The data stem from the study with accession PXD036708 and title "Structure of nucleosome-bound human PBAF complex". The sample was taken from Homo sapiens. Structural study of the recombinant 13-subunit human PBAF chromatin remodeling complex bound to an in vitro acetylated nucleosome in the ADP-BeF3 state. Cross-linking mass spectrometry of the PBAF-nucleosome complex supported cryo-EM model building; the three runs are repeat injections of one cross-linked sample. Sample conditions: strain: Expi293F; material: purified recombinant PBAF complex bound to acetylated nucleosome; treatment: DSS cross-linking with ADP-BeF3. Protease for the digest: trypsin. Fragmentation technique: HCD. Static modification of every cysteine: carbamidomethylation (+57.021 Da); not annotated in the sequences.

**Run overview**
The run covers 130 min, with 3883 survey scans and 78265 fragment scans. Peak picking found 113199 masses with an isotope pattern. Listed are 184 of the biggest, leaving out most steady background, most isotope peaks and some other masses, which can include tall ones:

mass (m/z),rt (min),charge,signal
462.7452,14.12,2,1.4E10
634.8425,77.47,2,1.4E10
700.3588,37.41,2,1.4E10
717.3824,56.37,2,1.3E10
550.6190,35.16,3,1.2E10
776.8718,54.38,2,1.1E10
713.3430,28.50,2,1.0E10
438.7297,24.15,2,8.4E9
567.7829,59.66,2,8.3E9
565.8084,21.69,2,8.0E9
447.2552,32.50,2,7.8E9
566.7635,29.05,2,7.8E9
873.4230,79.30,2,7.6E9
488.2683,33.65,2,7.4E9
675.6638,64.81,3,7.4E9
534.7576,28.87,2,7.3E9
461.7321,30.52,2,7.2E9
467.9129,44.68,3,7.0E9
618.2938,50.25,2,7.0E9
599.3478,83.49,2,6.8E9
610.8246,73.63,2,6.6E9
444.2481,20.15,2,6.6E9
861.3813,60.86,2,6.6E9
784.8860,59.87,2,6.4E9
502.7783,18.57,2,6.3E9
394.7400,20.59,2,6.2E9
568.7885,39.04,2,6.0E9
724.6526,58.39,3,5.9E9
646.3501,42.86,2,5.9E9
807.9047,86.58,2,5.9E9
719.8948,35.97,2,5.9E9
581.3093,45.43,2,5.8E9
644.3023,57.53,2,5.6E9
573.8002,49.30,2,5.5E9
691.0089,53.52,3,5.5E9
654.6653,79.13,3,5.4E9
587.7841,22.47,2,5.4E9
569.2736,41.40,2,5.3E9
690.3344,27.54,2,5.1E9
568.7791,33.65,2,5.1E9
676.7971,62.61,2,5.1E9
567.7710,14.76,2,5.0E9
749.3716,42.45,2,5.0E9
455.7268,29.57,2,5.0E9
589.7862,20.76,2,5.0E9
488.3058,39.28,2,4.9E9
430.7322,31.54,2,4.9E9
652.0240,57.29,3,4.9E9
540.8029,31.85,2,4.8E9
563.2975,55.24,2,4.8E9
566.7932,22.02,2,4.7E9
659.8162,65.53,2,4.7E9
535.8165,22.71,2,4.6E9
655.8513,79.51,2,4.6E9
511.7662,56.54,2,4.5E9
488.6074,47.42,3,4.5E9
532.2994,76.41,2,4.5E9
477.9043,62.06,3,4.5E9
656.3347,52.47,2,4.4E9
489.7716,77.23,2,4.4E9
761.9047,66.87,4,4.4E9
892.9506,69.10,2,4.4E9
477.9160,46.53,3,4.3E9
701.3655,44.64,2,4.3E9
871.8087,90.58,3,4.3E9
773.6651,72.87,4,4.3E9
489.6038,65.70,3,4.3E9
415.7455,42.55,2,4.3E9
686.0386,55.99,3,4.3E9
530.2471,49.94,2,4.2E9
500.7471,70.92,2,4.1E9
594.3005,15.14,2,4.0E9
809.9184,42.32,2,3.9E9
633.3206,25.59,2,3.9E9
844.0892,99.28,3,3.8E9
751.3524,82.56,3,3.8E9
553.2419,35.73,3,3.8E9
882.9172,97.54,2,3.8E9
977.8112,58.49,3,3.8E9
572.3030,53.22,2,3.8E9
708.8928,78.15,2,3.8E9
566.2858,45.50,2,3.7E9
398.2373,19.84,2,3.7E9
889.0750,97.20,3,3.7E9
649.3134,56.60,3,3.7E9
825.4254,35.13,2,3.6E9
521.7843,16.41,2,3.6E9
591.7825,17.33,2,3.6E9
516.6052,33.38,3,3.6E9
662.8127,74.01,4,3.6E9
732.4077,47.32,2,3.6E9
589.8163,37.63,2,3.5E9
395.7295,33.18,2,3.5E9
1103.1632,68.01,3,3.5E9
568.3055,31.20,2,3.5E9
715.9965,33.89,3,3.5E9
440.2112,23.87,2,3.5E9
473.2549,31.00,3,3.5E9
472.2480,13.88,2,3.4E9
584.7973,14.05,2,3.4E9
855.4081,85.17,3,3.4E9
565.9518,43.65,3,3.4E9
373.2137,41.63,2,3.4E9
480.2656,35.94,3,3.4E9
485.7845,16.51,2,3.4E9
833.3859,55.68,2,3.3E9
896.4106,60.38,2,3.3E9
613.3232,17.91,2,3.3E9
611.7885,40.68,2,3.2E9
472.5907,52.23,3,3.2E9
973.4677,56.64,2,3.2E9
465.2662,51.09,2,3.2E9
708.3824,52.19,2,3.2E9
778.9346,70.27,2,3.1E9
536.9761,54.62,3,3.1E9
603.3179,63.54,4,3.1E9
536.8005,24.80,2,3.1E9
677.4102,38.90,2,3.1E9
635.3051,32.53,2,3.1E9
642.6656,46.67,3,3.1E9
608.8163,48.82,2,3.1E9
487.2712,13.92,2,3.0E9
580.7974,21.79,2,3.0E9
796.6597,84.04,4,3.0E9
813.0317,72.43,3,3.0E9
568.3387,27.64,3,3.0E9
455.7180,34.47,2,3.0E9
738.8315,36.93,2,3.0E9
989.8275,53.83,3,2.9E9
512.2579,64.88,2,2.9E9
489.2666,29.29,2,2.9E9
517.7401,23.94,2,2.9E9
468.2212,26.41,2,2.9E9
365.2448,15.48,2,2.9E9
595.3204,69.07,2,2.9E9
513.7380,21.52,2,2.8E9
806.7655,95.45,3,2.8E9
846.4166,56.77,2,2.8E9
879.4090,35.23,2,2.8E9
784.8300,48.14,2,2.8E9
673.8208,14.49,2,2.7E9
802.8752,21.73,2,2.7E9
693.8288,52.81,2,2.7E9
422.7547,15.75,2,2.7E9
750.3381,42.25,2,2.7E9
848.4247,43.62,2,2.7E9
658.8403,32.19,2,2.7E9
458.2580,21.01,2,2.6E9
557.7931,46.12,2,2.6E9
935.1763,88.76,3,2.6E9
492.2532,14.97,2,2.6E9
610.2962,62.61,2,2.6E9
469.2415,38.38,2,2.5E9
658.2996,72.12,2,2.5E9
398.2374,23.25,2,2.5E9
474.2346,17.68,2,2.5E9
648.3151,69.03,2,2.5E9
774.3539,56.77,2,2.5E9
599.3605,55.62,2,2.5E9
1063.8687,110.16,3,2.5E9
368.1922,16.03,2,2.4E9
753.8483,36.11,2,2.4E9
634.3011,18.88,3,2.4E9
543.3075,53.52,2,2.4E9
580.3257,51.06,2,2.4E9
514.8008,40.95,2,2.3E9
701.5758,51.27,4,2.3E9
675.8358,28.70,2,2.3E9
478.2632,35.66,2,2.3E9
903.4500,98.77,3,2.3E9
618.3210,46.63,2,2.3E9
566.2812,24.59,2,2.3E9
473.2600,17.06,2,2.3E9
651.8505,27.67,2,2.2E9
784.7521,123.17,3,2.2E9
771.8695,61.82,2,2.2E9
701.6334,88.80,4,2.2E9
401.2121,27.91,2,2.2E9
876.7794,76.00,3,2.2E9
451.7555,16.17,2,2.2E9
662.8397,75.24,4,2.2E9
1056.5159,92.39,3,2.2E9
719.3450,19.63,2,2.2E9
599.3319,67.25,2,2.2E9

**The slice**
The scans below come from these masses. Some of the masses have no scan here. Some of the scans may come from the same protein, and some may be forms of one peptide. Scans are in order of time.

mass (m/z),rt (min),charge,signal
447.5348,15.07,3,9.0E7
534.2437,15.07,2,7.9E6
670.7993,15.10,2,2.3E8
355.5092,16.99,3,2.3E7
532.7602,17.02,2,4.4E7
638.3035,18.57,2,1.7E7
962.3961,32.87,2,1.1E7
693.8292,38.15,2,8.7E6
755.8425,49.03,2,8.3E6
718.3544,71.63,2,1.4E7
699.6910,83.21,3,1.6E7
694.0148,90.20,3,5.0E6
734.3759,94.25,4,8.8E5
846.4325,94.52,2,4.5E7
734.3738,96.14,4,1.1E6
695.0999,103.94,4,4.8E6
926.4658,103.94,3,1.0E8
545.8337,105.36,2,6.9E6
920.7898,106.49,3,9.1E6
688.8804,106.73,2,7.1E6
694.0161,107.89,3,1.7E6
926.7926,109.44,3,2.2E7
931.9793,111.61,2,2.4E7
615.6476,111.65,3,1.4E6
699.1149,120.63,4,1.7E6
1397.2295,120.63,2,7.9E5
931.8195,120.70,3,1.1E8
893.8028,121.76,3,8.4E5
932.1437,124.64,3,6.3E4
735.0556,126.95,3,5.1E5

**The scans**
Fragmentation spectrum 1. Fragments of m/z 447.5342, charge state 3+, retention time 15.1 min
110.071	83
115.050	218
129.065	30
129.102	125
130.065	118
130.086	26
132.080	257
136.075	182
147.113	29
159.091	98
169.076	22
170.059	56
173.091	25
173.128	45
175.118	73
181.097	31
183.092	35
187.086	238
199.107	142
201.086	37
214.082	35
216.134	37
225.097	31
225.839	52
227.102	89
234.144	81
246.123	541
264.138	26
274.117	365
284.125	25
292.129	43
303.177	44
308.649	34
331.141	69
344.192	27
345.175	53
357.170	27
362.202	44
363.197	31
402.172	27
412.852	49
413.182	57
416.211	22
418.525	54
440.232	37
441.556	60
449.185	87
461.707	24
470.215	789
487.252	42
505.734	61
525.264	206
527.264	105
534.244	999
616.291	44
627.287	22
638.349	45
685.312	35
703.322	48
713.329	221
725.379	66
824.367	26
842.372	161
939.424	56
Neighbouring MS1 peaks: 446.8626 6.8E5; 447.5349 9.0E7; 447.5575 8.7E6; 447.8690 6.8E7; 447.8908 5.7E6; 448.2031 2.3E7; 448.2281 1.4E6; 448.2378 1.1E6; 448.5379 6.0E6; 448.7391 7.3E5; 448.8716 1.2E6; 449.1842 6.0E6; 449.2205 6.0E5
Best match: SWGAPEGESHQR
Probability: 0.99
Competing matches: -
From: Chromatin-remodeling ATPase INO80 (INO80, Q9ULG1)
Assignments:
110.07,immonium H
129.07,int GA
159.09,immonium W
175.12,y1
199.11,int PE-28
225.10,int SH
227.10,int PE
246.12,a2
264.14,y4^2+
274.12,b2
284.13,int PEG
303.18,y2
331.14,b3
357.17,y6^2+
402.17,b4
418.53,y11^3+
440.23,y3
461.71,y8-17^2+
470.22,y8^2+
505.73,y9^2+
527.26,y4
534.24,y10^2+
627.29,y11^2+
713.33,y6
824.37,y7-18
842.37,y7
939.42,y8

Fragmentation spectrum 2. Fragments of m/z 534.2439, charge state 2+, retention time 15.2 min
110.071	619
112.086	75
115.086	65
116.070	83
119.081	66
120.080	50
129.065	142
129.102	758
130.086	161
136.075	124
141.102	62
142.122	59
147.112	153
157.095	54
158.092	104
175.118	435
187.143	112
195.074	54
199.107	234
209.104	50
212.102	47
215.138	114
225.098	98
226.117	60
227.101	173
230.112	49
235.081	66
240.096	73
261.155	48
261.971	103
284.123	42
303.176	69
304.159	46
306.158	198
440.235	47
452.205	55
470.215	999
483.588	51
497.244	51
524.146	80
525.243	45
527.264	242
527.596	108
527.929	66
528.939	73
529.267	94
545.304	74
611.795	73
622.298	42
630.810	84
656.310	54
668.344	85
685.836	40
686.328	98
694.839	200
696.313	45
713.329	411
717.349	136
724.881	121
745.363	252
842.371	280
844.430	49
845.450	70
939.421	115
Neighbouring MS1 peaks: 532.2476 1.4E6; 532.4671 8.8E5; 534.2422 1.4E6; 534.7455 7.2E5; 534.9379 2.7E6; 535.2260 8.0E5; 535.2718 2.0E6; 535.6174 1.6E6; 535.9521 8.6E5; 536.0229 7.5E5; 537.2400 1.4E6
Against scan 1, this peptide measures about 273.11 Da lighter. The two peak together, so the shorter may have broken off the longer in the ion source. The peaks in common include scan 1's y1, y2, y3, y4, y6, y7, y8 and y8^2+. Moved by the same mass: that scan's b4 to 129.07 (b2 here).
Best match: GAPEGESHQR
Probability: 0.99
Competing matches: -
From: Chromatin-remodeling ATPase INO80 (INO80, Q9ULG1)
Assignments:
110.07,immonium H
112.09,immonium R-17
129.07,b2
158.09,y1-17
175.12,y1
199.11,int PE-28
225.10,int SH
226.12,b3
227.10,int PE
284.12,int PEG
303.18,y2
440.24,y3
470.22,y8^2+
525.24,precursor-18^2+
527.26,y4
656.31,y5
713.33,y6
842.37,y7
939.42,y8

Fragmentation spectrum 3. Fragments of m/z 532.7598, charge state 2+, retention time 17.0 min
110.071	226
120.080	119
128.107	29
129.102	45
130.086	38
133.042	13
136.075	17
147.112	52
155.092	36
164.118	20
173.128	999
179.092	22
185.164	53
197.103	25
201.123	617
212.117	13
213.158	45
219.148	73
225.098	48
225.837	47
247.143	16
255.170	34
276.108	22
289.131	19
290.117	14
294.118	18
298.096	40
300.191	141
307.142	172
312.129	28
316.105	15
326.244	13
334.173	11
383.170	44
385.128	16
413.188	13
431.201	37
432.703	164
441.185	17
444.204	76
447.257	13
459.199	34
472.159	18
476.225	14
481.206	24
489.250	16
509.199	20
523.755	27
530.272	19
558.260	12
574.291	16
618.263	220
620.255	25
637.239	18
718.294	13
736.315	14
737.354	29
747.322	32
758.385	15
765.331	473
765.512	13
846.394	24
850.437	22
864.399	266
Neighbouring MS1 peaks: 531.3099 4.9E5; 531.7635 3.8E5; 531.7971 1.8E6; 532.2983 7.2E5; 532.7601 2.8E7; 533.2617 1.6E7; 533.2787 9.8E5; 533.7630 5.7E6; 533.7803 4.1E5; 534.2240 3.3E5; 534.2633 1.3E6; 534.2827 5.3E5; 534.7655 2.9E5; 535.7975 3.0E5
Best match: SLVFSSHCK
Probability: 0.99
Competing matches: -
From: Chromatin-remodeling ATPase INO80 (INO80, Q9ULG1)
Assignments:
110.07,immonium H
120.08,immonium F
129.10,y1-18
130.09,y1-17
133.04,immonium C(cam)
147.11,y1
173.13,a2
185.16,int LV-28
197.10,int SH-28
201.12,b2
213.16,int LV
219.15,int VF-28
225.10,int SH
247.14,int VF
289.13,y2-18
290.12,y2-17
294.12,int SSH-18
298.10,int HC
300.19,b3
307.14,y2
312.13,int SSH
334.17,int VFS
383.17,y6^2+
385.13,int SHC
432.70,y7^2+
444.20,y3
447.26,b4
459.20,int FSSH
472.16,int SSHC
489.25,y8^2+
523.76,precursor-18^2+
618.26,y5
747.32,y6-18
758.39,b7
765.33,y6
846.39,y7-18
864.40,y7

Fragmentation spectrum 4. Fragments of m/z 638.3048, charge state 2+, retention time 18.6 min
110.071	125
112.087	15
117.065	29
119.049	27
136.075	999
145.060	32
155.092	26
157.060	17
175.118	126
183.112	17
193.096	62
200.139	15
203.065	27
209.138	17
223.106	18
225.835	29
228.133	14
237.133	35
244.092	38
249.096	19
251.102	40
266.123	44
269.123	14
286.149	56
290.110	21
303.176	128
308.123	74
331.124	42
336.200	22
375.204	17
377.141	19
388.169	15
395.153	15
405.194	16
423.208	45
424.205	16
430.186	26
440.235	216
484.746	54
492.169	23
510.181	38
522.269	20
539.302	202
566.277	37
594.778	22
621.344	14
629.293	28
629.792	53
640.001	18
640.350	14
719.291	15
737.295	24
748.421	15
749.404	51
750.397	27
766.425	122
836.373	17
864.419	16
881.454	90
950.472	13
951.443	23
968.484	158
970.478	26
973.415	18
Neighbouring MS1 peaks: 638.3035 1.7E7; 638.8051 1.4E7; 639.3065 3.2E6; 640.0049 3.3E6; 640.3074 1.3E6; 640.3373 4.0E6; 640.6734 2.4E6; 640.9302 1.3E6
Best match: SGYSDQVVHQR
Probability: 0.99
Competing matches: -
From: Chromatin-remodeling ATPase INO80 (INO80, Q9ULG1)
Assignments:
110.07,immonium H
112.09,immonium R-17
117.07,a2
136.08,immonium Y
145.06,b2
175.12,y1
200.14,int QV-28
203.07,int SD
209.14,int VH-28
223.11,int YS-28
228.13,int QV
237.13,int VH
244.09,int DQ
251.10,int YS
266.12,int HQ
286.15,y2-17
290.11,b3-18
303.18,y2
308.12,b3
331.12,int SDQ
336.20,int VVH
375.20,y6-17^2+
377.14,b4-18
395.15,b4
423.21,y3-17
440.24,y3
484.75,y8^2+
492.17,b5-18
510.18,b5
539.30,y4
566.28,y9^2+
621.34,y5-17
629.29,precursor-18^2+
629.79,precursor-17^2+
719.29,b7-18
749.40,y6-17
766.43,y6
836.37,b8
881.45,y7
950.47,y8-18
968.48,y8

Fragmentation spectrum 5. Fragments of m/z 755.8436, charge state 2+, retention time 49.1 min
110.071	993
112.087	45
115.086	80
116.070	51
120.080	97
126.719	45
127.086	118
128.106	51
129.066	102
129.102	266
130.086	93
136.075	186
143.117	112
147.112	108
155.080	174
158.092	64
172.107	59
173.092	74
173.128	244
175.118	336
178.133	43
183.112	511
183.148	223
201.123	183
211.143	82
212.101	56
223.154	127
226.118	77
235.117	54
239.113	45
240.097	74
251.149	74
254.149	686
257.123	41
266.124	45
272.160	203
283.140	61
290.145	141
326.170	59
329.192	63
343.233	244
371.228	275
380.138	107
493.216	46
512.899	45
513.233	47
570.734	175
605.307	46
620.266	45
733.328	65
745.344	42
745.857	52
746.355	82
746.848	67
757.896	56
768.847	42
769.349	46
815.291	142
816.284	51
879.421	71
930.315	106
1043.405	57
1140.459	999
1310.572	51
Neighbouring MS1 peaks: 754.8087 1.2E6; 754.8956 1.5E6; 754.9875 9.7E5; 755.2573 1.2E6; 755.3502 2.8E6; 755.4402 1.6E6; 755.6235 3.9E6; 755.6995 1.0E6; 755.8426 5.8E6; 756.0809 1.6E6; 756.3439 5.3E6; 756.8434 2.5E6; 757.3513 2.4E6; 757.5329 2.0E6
Best match: VTAVPLDSYCN[Deamidated]DR
Probability: 0.98
Competing matches: -
From: Chromatin-remodeling ATPase INO80 (INO80, Q9ULG1)
Assignments:
112.09,immonium R-17
136.08,immonium Y
155.08,int TA-18
158.09,y1-17
173.09,int TA
173.13,a2
175.12,y1
183.11,b2-18
183.15,int PL-28
201.12,b2
211.14,int PL
254.15,b3-18
272.16,b3
290.15,y2
326.17,int PLD
343.23,a4
371.23,b4
570.73,y9^2+
620.27,y10^2+
815.29,y6
930.32,y7
1043.41,y8
1140.46,y9
1310.57,y11

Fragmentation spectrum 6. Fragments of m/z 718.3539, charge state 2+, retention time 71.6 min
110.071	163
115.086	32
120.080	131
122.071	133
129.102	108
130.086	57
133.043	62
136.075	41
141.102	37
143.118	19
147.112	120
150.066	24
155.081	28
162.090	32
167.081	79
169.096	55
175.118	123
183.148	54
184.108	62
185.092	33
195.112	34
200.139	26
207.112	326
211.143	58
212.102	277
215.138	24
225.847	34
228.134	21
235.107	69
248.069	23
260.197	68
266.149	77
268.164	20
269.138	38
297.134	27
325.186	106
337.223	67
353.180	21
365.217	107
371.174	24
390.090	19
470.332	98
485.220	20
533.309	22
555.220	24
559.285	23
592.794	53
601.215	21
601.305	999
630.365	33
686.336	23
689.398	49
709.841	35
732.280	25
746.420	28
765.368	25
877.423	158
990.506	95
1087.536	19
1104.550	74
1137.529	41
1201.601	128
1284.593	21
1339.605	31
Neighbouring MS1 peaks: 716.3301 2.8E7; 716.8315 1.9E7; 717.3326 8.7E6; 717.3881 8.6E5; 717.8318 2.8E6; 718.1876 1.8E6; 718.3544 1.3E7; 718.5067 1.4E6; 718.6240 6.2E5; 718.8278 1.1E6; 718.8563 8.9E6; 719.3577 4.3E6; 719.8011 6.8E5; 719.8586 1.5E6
Best match: SFPNLCSCPLLK
Probability: 0.99
Competing matches: -
From: Chromatin-remodeling ATPase INO80 (INO80, Q9ULG1)
Assignments:
120.08,immonium F
129.10,y1-18
130.09,y1-17
133.04,immonium C(cam)
147.11,y1
183.15,int PL-28
184.11,int PN-28
200.14,int NL-28
207.11,a2
211.14,int PL
212.10,int PN
228.13,int NL
235.11,b2
248.07,int CS
260.20,y2
325.19,int PNL
371.17,int CPL
470.33,y4
559.29,b5
592.79,y10-17^2+
601.31,y10^2+
630.37,y5
709.84,precursor-17^2+
732.28,int PNLCSC
877.42,y7
990.51,y8
1104.55,y9
1201.60,y10

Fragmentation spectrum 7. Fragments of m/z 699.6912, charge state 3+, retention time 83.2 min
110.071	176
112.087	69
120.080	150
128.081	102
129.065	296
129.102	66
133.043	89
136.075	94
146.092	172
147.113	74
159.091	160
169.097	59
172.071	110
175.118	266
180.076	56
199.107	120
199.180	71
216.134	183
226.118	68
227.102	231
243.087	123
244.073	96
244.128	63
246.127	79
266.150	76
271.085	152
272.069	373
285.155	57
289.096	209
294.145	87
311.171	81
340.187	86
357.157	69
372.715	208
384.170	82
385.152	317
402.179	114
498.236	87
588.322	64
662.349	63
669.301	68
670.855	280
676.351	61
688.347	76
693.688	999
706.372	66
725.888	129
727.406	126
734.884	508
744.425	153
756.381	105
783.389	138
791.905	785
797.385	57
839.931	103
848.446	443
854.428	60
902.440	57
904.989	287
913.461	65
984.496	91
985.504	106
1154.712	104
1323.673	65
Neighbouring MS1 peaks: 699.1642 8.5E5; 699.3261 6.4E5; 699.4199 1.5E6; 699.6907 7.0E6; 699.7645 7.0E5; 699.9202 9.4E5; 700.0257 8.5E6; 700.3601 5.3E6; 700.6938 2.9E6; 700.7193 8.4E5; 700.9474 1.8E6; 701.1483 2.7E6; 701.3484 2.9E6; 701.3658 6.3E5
Best match: QCLLNGAPELAADWLNRR
Probability: 0.99
Competing matches: -
From: Chromatin-remodeling ATPase INO80 (INO80, Q9ULG1)
Assignments:
112.09,immonium R-17
129.07,int GA
133.04,immonium C(cam)
159.09,immonium W
169.10,int AP
172.07,int NG
175.12,y1
199.11,int PE-28
226.12,int GAP
227.10,int PE
271.09,b2-18
272.07,b2-17
285.16,int LNG
289.10,b2
340.19,int PEL
372.72,y5^2+
384.17,b3-18
385.15,b3-17
402.18,b3
498.24,b4-17
669.30,b6-17
670.86,y11^2+
693.69,precursor-18^3+
706.37,y12^2+
734.88,y13^2+
744.43,y5
783.39,y14-17^2+
791.91,y14^2+
839.93,y15-17^2+
848.45,y15^2+
904.99,y16^2+
913.46,y7-17
984.50,y8-17
985.50,y8-17 13C
1323.67,y11-17

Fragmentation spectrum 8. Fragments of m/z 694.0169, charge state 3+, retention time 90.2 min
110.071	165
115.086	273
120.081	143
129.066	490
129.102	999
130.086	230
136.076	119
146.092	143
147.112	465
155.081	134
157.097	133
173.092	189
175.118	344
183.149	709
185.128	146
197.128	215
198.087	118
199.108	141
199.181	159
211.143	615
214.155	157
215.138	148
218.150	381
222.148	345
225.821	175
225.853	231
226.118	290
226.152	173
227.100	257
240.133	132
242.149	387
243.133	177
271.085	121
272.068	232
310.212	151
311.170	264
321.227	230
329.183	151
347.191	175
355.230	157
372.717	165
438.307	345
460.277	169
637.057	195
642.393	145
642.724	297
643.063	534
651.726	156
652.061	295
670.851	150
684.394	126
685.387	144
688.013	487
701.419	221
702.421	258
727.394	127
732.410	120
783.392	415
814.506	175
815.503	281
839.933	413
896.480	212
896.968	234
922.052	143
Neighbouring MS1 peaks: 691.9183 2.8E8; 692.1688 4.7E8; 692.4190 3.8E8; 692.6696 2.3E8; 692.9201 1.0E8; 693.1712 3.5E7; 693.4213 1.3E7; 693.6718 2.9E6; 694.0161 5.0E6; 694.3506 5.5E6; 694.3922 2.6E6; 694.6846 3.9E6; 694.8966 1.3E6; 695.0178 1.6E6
Best match: QCLLN[Ammonia-loss]GAPELAADWLNRR
Probability: 0.35
Competing matches: -
From: Chromatin-remodeling ATPase INO80 (INO80, Q9ULG1), if the peptide is right
Assignments:
175.12,y1
271.09,b2-18
272.07,b2-17
372.72,y5^2+
670.85,y11^2+
688.01,precursor-18^3+
727.39,y5-17
783.39,y14^2+
839.93,y15^2+
896.48,y16^2+

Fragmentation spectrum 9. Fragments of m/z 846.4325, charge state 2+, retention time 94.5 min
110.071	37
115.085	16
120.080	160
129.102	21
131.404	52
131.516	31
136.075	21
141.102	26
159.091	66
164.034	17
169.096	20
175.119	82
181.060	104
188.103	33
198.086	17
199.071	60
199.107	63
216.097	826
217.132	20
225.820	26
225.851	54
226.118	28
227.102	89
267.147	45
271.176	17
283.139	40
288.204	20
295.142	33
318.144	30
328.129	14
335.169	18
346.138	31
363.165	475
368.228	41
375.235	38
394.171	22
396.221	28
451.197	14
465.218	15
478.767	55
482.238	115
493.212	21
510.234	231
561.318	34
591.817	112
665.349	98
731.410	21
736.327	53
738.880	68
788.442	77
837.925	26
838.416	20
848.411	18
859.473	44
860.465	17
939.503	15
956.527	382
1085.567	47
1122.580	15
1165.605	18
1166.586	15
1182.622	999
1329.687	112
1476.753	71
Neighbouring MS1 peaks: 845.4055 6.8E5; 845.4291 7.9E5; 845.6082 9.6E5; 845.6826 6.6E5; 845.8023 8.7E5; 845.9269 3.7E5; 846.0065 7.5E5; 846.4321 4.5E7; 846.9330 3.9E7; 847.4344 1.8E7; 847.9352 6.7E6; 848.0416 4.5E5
Best match: SQFFPEPAGGLWSIR
Probability: 0.90
Competing matches: -
From: Chromatin-remodeling ATPase INO80 (INO80, Q9ULG1)
Assignments:
120.08,immonium F
141.10,int PA-28
159.09,immonium W
169.10,int PA
175.12,y1
188.10,a2
198.09,b2-18
199.07,b2-17
199.11,int PE-28
216.10,b2
226.12,int PAG
227.10,int PE
267.15,int FF-28
271.18,y2-17
283.14,int PAGG
288.20,y2
295.14,int FF
335.17,a3
346.14,b3-17
363.17,b3
375.24,y3
396.22,int PAGGL
478.77,y9^2+
482.24,a4
493.21,b4-17
510.23,b4
561.32,y4
591.82,y11^2+
665.35,y12^2+
731.41,y6
736.33,b6
738.88,y13^2+
788.44,y7
837.93,precursor-17^2+
859.47,y8
939.50,y9-17
956.53,y9
1085.57,y10
1165.61,y11-17
1182.62,y11
1329.69,y12
1476.75,y13

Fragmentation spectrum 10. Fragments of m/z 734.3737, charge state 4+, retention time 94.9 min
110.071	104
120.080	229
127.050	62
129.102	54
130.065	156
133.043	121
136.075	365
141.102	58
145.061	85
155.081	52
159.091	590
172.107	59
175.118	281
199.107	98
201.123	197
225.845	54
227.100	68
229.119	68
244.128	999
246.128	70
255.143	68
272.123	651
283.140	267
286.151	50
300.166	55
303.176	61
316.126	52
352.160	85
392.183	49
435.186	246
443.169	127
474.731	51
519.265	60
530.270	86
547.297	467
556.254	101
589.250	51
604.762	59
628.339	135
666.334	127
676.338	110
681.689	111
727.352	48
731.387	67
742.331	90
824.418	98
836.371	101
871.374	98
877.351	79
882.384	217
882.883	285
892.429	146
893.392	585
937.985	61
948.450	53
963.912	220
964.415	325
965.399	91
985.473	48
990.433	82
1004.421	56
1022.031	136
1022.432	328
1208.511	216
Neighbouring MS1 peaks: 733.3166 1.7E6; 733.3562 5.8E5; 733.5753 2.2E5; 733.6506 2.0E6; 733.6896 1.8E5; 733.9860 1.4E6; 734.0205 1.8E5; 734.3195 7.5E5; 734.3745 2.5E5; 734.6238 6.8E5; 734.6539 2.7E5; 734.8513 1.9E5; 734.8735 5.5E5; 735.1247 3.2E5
Best match: RSQFFPEPAGGLWSIRPQN[Deamidated]GWSFIR
Probability: 0.85
Competing matches: -
From: Chromatin-remodeling ATPase INO80 (INO80, Q9ULG1)
Assignments:
120.08,immonium F
159.09,immonium W
175.12,y1
519.27,b4
666.33,b5
681.69,y18^3+
731.39,y12^2+
824.42,y13^2+
892.43,b7
937.99,y16^2+
1022.03,y18^2+

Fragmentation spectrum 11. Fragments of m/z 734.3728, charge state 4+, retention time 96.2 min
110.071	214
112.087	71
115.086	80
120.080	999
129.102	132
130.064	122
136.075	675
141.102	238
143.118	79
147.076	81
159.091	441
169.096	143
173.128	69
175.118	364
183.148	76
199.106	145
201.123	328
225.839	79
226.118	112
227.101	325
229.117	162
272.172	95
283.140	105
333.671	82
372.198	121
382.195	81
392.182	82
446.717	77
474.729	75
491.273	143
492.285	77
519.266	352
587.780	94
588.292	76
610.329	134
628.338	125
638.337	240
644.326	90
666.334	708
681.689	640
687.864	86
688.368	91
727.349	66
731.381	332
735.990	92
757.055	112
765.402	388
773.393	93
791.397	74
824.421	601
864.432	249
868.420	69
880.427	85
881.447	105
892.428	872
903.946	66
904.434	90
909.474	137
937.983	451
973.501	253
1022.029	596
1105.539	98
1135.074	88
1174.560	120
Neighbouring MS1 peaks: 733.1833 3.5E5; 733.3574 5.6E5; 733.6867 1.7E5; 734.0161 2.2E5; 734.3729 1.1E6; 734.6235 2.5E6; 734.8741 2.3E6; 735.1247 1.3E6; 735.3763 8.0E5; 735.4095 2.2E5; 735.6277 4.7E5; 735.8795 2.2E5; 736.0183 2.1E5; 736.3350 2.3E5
The same precursor as scan 10. Recurring here: that scan's b5, b7, y1, y12^2+, y13^2+, y16^2+, y18^2+ and y18^3+.
Best match: RSQFFPEPAGGLWSIRPQN[Deamidated]GWSFIR
Probability: 0.98
Competing matches: -
From: Chromatin-remodeling ATPase INO80 (INO80, Q9ULG1)
Assignments:
112.09,immonium R-17
120.08,immonium F
141.10,int PA-28
159.09,immonium W
169.10,int PA
173.13,int SI-28
175.12,y1
199.11,int PE-28
201.12,int SI
226.12,int PQ
227.10,int PE
283.14,int PAGG
333.67,b5^2+
372.20,b3
382.20,b6^2+
446.72,b7^2+
491.27,a4
519.27,b4
587.78,b11^2+
638.34,a5
644.33,b12^2+
666.33,b5
681.69,y18^3+
687.86,y11^2+
688.37,y11^2+ 13C
731.38,y12^2+
757.06,y20^3+
765.40,y6
824.42,y13^2+
864.43,a7
880.43,y7
892.43,b7
909.47,y15^2+
937.98,y16^2+
973.50,y17^2+
1022.03,y18^2+
1105.54,y9
1135.07,y20^2+
1174.56,b11

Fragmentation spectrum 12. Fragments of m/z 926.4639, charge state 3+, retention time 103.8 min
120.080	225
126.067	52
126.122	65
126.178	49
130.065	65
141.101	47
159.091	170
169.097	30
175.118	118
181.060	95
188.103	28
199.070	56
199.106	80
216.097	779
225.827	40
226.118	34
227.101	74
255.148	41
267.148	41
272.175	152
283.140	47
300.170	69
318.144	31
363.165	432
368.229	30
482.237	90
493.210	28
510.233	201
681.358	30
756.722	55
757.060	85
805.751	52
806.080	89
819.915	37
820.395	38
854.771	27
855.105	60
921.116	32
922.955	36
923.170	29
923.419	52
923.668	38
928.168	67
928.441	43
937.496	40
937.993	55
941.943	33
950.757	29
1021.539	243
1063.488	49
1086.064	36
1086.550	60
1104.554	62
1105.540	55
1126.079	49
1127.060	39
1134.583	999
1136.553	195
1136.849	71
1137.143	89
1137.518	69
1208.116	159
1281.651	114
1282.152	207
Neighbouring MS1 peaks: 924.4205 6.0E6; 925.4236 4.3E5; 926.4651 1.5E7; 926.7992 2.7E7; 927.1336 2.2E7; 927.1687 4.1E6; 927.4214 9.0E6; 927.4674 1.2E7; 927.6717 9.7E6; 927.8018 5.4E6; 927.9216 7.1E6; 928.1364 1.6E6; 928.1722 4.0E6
Against scan 9, the neutral mass is about 1085.52 Da heavier. Recurring here: scan 9's b2, b3, b4 and y1. Moved by the same mass, divided by the ion's charge: scan 9's y9^2+ to 1021.54 (y18^2+ here), y11^2+ to 1134.58 (y20^2+ here), y12^2+ to 1208.12 (y21^2+ here), y13^2+ to 1281.65 (y22^2+ here).
Best match: SQFFPEPAGGLWSIRPQNGWSFIR
Probability: 0.90
Competing matches: -
From: Chromatin-remodeling ATPase INO80 (INO80, Q9ULG1)
Assignments:
120.08,immonium F
141.10,int PA-28
159.09,immonium W
169.10,int PA
175.12,y1
188.10,a2
199.07,b2-17
199.11,int PE-28
216.10,b2
226.12,int PQ
227.10,int PE
272.18,int LW-28
283.14,int PAGG
300.17,int LW
363.17,b3
482.24,a4
493.21,b4-17
510.23,b4
805.75,y21^3+
806.08,y21^3+ 13C
854.77,y22^3+
855.11,y22^3+ 13C
937.50,y16^2+
937.99,y16^2+ 13C
1021.54,y18^2+
1086.06,y19^2+
1086.55,y9-18
1104.55,y9
1126.08,y20-17^2+
1134.58,y20^2+
1208.12,y21^2+
1281.65,y22^2+
1282.15,y22^2+ 13C

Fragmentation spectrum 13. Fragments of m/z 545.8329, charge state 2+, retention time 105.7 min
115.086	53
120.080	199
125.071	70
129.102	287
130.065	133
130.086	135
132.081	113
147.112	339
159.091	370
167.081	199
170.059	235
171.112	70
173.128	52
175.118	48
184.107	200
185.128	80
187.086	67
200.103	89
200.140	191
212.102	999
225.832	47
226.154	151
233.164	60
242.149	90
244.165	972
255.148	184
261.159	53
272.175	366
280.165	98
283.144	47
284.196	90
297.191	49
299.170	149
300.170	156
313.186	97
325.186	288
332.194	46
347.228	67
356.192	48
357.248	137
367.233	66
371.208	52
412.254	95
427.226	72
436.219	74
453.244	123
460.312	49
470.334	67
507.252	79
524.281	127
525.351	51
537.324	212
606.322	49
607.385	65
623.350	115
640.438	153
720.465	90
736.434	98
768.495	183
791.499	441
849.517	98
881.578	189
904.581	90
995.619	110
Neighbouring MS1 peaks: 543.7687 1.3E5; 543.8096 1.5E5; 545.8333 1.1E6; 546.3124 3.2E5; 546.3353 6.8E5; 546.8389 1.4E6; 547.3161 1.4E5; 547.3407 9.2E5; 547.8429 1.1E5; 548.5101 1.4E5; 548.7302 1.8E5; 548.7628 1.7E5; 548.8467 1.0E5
Best match: WLALFLSLK
Probability: 0.99
Competing matches: -
From: Chromatin-remodeling ATPase INO80 (INO80, Q9ULG1)
Assignments:
120.08,immonium F
129.10,y1-18
130.09,y1-17
147.11,y1
159.09,immonium W
272.18,a2
300.17,b2
332.19,int ALF
347.23,y3
371.21,b3
460.31,y4
537.32,precursor-17^2+
607.39,y5
720.47,y6
791.50,y7
904.58,y8

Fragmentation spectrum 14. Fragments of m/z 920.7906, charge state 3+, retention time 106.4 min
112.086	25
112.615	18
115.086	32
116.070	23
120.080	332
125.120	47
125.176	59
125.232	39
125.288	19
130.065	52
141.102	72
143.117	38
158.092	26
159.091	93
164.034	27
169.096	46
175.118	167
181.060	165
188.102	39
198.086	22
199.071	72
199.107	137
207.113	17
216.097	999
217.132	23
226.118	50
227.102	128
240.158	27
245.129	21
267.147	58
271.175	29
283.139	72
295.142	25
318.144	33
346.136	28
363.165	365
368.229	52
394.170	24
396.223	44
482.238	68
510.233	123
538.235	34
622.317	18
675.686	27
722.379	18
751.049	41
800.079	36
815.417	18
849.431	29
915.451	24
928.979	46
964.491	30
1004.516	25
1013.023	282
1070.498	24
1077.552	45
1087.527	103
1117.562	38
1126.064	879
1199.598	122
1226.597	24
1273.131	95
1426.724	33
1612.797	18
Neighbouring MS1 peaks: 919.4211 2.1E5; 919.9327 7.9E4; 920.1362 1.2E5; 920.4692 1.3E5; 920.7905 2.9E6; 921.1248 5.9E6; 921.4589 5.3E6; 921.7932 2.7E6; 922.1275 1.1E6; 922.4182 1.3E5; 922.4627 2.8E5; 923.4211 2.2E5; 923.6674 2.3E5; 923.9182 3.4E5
Relative to scan 12, this peptide measures about 17.02 Da lighter. Recurring here: scan 12's b2, b3, b4 and y1. Moved by the same mass, divided by the ion's charge: scan 12's y9 to 1087.53, y16^2+ to 928.98, y18^2+ to 1013.02, y19^2+ to 1077.55, y20^2+ to 1126.06.
Best match: SQFFPEPAGGLWSIRPQN[Ammonia-loss]GWSFIR
Probability: 0.50
Competing matches: SQFFPEPAGGLWSIRPQ[Ammonia-loss]NGWSFIR - 0.15
Positional isomers that this scan does not fully resolve.
From: Chromatin-remodeling ATPase INO80 (INO80, Q9ULG1), if the peptide is right
Assignments, taking the likeliest candidate:
112.09,immonium R-17
120.08,immonium F
141.10,int PA-28
158.09,y1-17
159.09,immonium W
169.10,int PA
175.12,y1
188.10,a2
198.09,b2-18
199.07,b2-17
199.11,int PE-28
216.10,b2
217.13,int FP-28
226.12,int PQ
227.10,int PE
245.13,int FP
267.15,int FF-28
271.18,y2-17
283.14,int PAGG
295.14,int FF
346.14,b3-17
363.17,b3
396.22,int PAGGL
482.24,a4
510.23,b4
622.32,y10^2+
722.38,y12^2+
815.42,y13^2+
928.98,y16^2+
964.49,y17^2+
1004.52,y18-17^2+
1013.02,y18^2+
1070.50,y9-17
1077.55,y19^2+
1087.53,y9
1117.56,y20-17^2+
1126.06,y20^2+
1199.60,y21^2+
1226.60,y10-17
1273.13,y22^2+
1426.72,y12-17
1612.80,y13-17

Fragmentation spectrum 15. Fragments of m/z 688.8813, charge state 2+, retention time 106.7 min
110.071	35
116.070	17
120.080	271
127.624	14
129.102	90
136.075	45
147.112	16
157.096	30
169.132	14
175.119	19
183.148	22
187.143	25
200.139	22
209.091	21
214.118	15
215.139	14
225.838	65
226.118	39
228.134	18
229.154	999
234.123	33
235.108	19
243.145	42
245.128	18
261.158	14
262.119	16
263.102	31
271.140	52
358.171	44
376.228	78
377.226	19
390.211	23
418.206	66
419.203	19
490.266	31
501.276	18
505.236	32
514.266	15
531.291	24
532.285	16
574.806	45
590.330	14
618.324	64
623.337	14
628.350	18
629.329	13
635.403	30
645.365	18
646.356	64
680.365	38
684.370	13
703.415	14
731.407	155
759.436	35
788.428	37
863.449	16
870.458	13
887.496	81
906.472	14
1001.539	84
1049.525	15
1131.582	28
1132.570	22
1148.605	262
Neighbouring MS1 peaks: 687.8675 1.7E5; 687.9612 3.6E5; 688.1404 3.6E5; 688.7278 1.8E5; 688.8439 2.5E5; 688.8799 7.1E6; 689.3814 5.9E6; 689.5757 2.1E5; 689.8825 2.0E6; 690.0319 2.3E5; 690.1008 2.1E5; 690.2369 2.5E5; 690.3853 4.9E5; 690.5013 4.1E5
Best match: NKDFLLGVNFPL
Probability: 0.99
Competing matches: -
From: Chromatin-remodeling ATPase INO80 (INO80, Q9ULG1)
Assignments:
120.08,immonium F
129.10,int GV-28
157.10,int GV
214.12,int VN
226.12,b2-17
229.15,y2
234.12,int NF-28
235.11,int DF-28
243.15,b2
245.13,int FP
261.16,int FL
262.12,int NF
263.10,int DF
271.14,int GVN
358.17,b3
418.21,int GVNF
490.27,y4
501.28,b9^2+
505.24,b4
574.81,b10^2+
590.33,a5
618.32,b5
623.34,b11^2+
629.33,y6-17
646.36,y6
680.37,precursor-17^2+
703.42,a6
731.41,b6
759.44,y7
788.43,b7
887.50,b8
1001.54,b9
1131.58,b10-17
1148.61,b10

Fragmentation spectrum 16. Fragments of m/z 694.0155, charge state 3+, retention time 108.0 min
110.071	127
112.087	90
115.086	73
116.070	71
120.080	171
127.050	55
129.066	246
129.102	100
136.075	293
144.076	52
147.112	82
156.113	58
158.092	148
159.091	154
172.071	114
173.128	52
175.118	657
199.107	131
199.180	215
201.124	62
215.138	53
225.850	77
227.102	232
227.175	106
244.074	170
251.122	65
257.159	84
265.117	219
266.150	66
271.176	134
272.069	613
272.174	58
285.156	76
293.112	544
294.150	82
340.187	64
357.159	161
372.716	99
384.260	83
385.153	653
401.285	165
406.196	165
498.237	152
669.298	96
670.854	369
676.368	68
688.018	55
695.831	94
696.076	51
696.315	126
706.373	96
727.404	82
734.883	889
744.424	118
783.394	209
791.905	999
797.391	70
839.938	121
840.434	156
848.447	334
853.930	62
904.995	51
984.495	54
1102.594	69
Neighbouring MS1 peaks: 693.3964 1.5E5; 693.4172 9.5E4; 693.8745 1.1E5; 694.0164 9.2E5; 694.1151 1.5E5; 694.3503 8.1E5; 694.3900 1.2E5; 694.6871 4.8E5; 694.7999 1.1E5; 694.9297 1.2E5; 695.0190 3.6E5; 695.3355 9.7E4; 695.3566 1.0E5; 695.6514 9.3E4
Against scan 7, this peptide measures about 17.03 Da lighter. Shared peaks include that scan's y5, y5^2+, y11^2+, y12^2+, y13^2+, y14^2+, y15^2+ and y16^2+. Moved by the same mass: scan 7's b2 to 272.07, b3 to 385.15.
Best match: [Gln->pyro-Glu]-QCLLNGAPELAADWLNRR
Probability: 0.90
Competing matches: -
From: Chromatin-remodeling ATPase INO80 (INO80, Q9ULG1)
Assignments:
112.09,immonium R-17
129.07,int GA
144.08,int NG-28
158.09,y1-17
159.09,immonium W
172.07,int NG
175.12,y1
199.11,int PE-28
199.18,int LL-28
227.10,int PE
227.18,int LL
244.07,a2
272.07,b2
285.16,int LNG
340.19,int PEL
357.16,a3
372.72,y5^2+
385.15,b3
498.24,b4
669.30,b6
670.85,y11^2+
688.02,precursor-18^3+
706.37,y12^2+
727.40,y5-17
734.88,y13^2+
744.42,y5
783.39,y14-17^2+
791.91,y14^2+
839.94,y15-17^2+
840.43,y15-17^2+ 13C
848.45,y15^2+
905.00,y16^2+
984.50,y8-17

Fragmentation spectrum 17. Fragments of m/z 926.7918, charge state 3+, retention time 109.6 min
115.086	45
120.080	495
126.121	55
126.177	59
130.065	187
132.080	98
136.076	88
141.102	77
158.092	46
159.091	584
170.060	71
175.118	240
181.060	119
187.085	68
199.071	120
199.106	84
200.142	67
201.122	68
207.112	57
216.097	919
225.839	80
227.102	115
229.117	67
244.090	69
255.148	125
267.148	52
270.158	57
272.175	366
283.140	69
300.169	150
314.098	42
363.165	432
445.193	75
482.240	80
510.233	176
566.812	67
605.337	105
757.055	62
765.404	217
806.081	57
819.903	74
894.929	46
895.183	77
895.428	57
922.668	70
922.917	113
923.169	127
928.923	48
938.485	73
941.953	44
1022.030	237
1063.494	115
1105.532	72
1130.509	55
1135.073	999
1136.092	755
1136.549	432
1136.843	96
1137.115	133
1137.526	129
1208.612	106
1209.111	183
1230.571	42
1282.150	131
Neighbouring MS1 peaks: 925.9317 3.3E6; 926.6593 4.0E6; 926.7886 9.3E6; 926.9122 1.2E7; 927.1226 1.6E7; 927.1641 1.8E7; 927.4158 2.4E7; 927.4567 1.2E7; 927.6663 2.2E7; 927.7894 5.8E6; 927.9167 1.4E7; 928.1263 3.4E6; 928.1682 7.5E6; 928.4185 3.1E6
Compared with scan 12, this peptide measures about 0.98 Da heavier. Recurring here: that scan's b2, b3, b4 and y1. Shifted by that mass, divided by the ion's charge: that scan's y9 to 1105.53, y18^2+ to 1022.03, y20^2+ to 1135.07, y21^2+ to 1208.61, y22^2+ to 1282.15.
Best match: SQFFPEPAGGLWSIRPQN[Deamidated]GWSFIR
Probability: 0.85
Competing matches: -
From: Chromatin-remodeling ATPase INO80 (INO80, Q9ULG1)
Assignments:
120.08,immonium F
158.09,y1-17
159.09,immonium W
175.12,y1
199.07,b2-17
199.11,int PE-28
201.12,int SI
216.10,b2
227.10,int PE
244.09,int QN[Deamidated]
272.18,int LW-28
283.14,int PAGG
300.17,int LW
363.17,b3
482.24,a4
510.23,b4
765.40,y6
1022.03,y18^2+
1105.53,y9
1135.07,y20^2+
1208.61,y21^2+
1209.11,y21^2+ 13C
1282.15,y22^2+

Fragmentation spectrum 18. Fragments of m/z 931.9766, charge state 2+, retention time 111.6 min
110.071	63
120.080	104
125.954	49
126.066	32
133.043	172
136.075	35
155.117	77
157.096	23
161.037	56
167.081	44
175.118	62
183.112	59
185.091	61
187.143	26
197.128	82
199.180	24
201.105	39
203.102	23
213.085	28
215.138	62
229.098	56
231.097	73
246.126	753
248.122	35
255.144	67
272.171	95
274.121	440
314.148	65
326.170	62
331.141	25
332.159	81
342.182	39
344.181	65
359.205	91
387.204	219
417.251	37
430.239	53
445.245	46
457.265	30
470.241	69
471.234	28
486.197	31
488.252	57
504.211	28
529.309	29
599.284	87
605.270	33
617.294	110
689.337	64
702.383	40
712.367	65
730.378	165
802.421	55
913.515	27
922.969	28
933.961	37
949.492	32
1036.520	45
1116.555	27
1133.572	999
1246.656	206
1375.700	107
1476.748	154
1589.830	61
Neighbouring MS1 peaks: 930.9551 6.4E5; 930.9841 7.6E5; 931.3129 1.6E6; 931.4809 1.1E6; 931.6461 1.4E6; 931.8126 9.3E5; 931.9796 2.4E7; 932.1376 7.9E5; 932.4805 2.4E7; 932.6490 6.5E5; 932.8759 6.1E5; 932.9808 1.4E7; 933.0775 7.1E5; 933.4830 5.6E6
Best match: CLLTELPSFLCVASPR
Probability: 0.99
Competing matches: -
From: Chromatin-remodeling ATPase INO80 (INO80, Q9ULG1)
Assignments:
120.08,immonium F
133.04,a1
157.10,int PS-28
167.08,int PS-18
175.12,y1
185.09,int PS
187.14,int LT-28
197.13,int LT-18
203.10,int TE-28
213.09,int TE-18
215.14,int LT
231.10,int TE
246.13,a2
255.14,y2-17
272.17,y2
274.12,b2
314.15,int PSF-18
326.17,int LTE-18
331.14,int CVA
332.16,int PSF
344.18,int LTE
359.21,y3
387.20,b3
430.24,y4
445.25,int LPSF
457.27,int LLTE
470.24,b4-18
488.25,b4
529.31,y5
599.28,b5-18
605.27,int PSFLC
617.29,b5
689.34,y6
702.38,a6
712.37,b6-18
730.38,b6
802.42,y7
922.97,precursor-18^2+
949.49,y8
1036.52,y9
1116.56,y10-17
1133.57,y10
1246.66,y11
1375.70,y12
1476.75,y13
1589.83,y14

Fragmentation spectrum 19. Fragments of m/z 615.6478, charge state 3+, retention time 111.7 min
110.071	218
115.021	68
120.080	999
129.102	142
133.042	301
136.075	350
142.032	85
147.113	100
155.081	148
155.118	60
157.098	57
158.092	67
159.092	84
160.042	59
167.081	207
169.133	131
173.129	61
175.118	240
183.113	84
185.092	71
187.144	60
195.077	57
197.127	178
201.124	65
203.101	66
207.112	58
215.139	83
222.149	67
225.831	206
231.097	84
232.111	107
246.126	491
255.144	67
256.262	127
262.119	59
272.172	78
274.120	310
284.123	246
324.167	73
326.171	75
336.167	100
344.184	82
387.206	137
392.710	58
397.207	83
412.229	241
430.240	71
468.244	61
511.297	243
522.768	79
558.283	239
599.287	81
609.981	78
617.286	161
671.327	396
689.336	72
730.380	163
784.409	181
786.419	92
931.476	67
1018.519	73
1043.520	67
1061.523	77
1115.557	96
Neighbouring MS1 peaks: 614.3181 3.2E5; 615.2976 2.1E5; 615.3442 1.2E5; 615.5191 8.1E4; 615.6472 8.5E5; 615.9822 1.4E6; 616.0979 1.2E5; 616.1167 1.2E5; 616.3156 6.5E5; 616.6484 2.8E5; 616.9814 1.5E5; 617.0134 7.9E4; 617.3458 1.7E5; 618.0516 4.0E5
Best match: unidentified

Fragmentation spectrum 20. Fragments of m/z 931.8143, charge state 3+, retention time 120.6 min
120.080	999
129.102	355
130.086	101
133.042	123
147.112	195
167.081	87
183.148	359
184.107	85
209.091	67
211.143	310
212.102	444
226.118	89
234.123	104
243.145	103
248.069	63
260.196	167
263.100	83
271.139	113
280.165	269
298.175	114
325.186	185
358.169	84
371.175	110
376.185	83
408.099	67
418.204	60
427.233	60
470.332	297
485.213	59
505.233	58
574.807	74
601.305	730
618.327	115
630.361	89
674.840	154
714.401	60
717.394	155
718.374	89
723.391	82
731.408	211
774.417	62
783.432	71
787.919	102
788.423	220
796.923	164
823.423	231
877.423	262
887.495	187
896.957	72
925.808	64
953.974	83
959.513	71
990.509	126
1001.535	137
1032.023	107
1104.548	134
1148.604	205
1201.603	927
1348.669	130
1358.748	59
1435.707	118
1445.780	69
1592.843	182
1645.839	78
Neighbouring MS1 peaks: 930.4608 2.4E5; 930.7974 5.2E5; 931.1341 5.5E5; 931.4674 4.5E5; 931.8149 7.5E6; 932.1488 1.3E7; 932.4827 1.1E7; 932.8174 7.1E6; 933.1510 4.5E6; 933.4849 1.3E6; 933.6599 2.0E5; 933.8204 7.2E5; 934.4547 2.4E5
Relative to scan 6, the neutral mass is about 1357.73 Da heavier. Recurring here: scan 6's y2, y4, y5, y7, y8, y9, y10 and y10^2+. Shifted by that mass: that scan's b2 to 1592.84 (b14 here).
Best match: NKDFLLGVNFPLSFPNLCSCPLLK
Probability: 0.99
Competing matches: -
From: Chromatin-remodeling ATPase INO80 (INO80, Q9ULG1)
Assignments:
120.08,immonium F
129.10,y1-18
130.09,y1-17
133.04,immonium C(cam)
147.11,y1
183.15,int PL-28
184.11,int PN-28
211.14,int PL
212.10,int PN
226.12,b2-17
243.15,b2
248.07,int CS
260.20,y2
263.10,int DF
271.14,int GVN
280.17,int PLS-18
298.18,int PLS
325.19,int PNL
358.17,b3
371.18,int CPL
376.19,int DFL
408.10,int CSC
418.20,int GVNF
470.33,y4
485.21,int PNLC
505.23,b4
574.81,b10^2+
601.31,y10^2+
618.33,b5
630.36,y5
674.84,y11^2+
717.39,y6
723.39,b13^2+
731.41,b6
787.92,b14-18^2+
788.42,b7
796.92,b14^2+
823.42,y14^2+
877.42,y7
887.50,b8
896.96,y15^2+
925.81,precursor-18^3+
953.97,y16^2+
990.51,y8
1001.54,b9
1032.02,y18^2+
1104.55,y9
1148.60,b10
1201.60,y10
1348.67,y11
1358.75,b12
1435.71,y12
1445.78,b13
1592.84,b14
1645.84,y14

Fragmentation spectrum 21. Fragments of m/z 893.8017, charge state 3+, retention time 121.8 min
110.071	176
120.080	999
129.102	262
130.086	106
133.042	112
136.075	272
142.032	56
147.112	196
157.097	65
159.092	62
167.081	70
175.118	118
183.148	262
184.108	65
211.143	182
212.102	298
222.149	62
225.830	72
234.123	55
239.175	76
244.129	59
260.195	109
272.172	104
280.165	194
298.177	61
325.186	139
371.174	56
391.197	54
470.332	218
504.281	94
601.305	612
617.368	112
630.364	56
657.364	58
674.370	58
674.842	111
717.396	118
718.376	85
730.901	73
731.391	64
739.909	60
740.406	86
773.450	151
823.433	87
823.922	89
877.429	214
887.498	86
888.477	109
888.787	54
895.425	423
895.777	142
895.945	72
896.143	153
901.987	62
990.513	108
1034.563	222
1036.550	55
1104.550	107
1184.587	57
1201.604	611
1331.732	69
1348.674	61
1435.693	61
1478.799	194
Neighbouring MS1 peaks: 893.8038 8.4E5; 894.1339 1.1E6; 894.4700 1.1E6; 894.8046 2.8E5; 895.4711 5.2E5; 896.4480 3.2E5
Compared with scan 20, the neutral mass is about 114.04 Da lighter. The peaks in common include that scan's y8, y9, y10, y10^2+, y11, y11^2+, y12 and y14^2+. Moved by the same mass: scan 20's b3 to 244.13 (b2 here), b4 to 391.20 (b3 here), b5 to 504.28 (b4 here), b6 to 617.37 (b5 here), b8 to 773.45 (b7 here).
Best match: KDFLLGVNFPLSFPNLCSCPLLK
Probability: 0.99
Competing matches: -
From: Chromatin-remodeling ATPase INO80 (INO80, Q9ULG1)
Assignments:
120.08,immonium F
129.10,y1-18
130.09,y1-17
133.04,immonium C(cam)
147.11,y1
157.10,int GV
183.15,int PL-28
184.11,int PN-28
211.14,int PL
212.10,int PN
244.13,b2
260.20,y2
280.17,int PLS-18
298.18,int PLS
325.19,int PNL
371.17,int CPL
391.20,b3
470.33,y4
504.28,b4
601.31,y10^2+
617.37,b5
630.36,y5
657.36,b6-17
674.84,y11^2+
717.40,y6
730.90,b13-18^2+
731.39,b13-17^2+
739.91,b13^2+
740.41,b13^2+ 13C
773.45,b7
823.43,y14^2+
877.43,y7
887.50,b8
901.99,b16^2+
990.51,y8
1034.56,b9
1104.55,y9
1184.59,y10-17
1201.60,y10
1331.73,b12
1348.67,y11
1435.69,y12
1478.80,b13

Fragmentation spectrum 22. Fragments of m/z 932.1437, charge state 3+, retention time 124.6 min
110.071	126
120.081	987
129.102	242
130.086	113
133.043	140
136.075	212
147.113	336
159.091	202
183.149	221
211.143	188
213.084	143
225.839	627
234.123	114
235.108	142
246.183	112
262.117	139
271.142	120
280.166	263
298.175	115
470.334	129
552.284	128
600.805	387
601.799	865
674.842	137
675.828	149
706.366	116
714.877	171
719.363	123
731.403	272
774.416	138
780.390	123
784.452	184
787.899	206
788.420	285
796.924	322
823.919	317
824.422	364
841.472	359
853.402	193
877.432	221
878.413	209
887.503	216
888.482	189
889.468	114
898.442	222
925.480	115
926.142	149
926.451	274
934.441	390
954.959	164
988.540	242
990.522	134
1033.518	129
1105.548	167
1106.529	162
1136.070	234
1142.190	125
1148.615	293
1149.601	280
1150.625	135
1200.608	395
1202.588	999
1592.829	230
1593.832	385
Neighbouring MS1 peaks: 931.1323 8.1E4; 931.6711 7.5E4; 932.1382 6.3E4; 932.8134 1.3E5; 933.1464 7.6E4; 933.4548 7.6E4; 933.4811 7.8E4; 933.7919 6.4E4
Compared with scan 20, this peptide measures about 0.99 Da heavier. The peaks in common include scan 20's b8, b10, b14, b14^2+, y1, y4, y7 and y8. Shifted by that mass, divided by the ion's charge: that scan's y9 to 1105.55, y10 to 1202.59, y10^2+ to 601.80, y14^2+ to 823.92.
Best match: NKDFLLGVNFPLSFPN[Deamidated]LCSCPLLK
Probability: 0.90
Competing matches: -
From: Chromatin-remodeling ATPase INO80 (INO80, Q9ULG1)
Assignments:
120.08,immonium F
129.10,y1-18
130.09,y1-17
133.04,immonium C(cam)
147.11,y1
271.14,int GVN
280.17,int PLS-18
298.18,int PLS
470.33,y4
601.80,y10^2+
714.88,b13-17^2+
731.40,b6
788.42,b7
796.92,b14^2+
823.92,y14^2+
824.42,y14^2+ 13C
877.43,y7
887.50,b8
926.14,precursor-18^3+
990.52,y8
1105.55,y9
1148.62,b10
1202.59,y10
1592.83,b14
1593.83,b14 13C

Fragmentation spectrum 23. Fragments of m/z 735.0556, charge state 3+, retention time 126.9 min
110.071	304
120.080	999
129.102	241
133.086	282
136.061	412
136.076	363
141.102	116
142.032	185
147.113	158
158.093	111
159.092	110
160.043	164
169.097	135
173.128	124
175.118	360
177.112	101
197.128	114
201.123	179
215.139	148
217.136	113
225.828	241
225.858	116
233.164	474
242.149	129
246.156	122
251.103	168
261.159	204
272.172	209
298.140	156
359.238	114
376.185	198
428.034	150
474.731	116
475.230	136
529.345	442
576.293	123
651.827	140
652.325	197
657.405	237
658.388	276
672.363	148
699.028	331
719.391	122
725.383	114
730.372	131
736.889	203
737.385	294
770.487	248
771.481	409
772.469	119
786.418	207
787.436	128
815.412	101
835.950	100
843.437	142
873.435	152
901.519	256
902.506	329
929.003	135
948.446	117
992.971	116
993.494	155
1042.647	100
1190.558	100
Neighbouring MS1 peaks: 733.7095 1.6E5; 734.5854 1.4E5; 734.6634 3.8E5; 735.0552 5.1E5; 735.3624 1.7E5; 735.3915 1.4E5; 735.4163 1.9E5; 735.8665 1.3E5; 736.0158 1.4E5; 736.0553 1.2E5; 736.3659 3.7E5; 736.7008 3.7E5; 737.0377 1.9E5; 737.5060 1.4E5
Best match: FIDISPAEMANLMLQGLLAR
Probability: 0.99
Competing matches: -
From: Chromatin-remodeling ATPase INO80 (INO80, Q9ULG1)
Assignments:
120.08,immonium F
158.09,y1-17
175.12,y1
233.16,a2
246.16,y2
261.16,b2
298.14,int PAE
359.24,y3
376.19,b3
529.35,y5
576.29,b5
657.41,y6
770.49,y7
873.44,b8
901.52,y8

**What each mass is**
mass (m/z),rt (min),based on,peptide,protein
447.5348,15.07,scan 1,SWGAPEGESHQR,INO80
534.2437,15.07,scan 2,GAPEGESHQR,INO80
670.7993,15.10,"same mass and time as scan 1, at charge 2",SWGAPEGESHQR,INO80
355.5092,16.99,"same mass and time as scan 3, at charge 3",SLVFSSHCK,INO80
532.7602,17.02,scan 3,SLVFSSHCK,INO80
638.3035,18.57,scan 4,SGYSDQVVHQR,INO80
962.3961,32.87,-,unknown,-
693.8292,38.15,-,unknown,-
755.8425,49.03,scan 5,VTAVPLDSYCN[Deamidated]DR,INO80
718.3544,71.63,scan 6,SFPNLCSCPLLK,INO80
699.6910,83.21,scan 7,QCLLNGAPELAADWLNRR,INO80
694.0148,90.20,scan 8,QCLLN[Ammonia-loss]GAPELAADWLNRR (only a guess),"INO80, if the peptide is right"
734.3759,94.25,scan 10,RSQFFPEPAGGLWSIRPQN[Deamidated]GWSFIR,INO80
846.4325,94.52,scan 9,SQFFPEPAGGLWSIR,INO80
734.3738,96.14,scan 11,RSQFFPEPAGGLWSIRPQN[Deamidated]GWSFIR,INO80
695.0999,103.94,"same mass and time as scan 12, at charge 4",SQFFPEPAGGLWSIRPQNGWSFIR,INO80
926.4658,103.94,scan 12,SQFFPEPAGGLWSIRPQNGWSFIR,INO80
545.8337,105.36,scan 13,WLALFLSLK,INO80
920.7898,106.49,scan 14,SQFFPEPAGGLWSIRPQN[Ammonia-loss]GWSFIR (uncertain),"INO80, if the peptide is right"
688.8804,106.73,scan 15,NKDFLLGVNFPL,INO80
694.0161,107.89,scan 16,[Gln->pyro-Glu]-QCLLNGAPELAADWLNRR,INO80
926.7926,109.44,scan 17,SQFFPEPAGGLWSIRPQN[Deamidated]GWSFIR,INO80
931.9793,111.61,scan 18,CLLTELPSFLCVASPR,INO80
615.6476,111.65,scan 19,unknown,-
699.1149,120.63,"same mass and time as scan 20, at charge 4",NKDFLLGVNFPLSFPNLCSCPLLK,INO80
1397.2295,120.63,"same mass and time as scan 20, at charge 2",NKDFLLGVNFPLSFPNLCSCPLLK,INO80
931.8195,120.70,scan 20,NKDFLLGVNFPLSFPNLCSCPLLK,INO80
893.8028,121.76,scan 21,KDFLLGVNFPLSFPNLCSCPLLK,INO80
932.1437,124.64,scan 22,NKDFLLGVNFPLSFPN[Deamidated]LCSCPLLK,INO80
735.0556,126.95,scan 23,FIDISPAEMANLMLQGLLAR,INO80

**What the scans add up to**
- Scans 1, 2, 3, 4, 5, 6, 7, 9, 10, 11, 12, 13, 15, 16, 17, 18, 20, 21, 22 and 23: 16 peptides of Chromatin-remodeling ATPase INO80 (INO80, Q9ULG1). These scans cover residues 893-921, 931-942, 946-978, 981-991, 1001-1029 and 1048-1089 of its 1556 residues. Scans 8 and 14 may belong here too.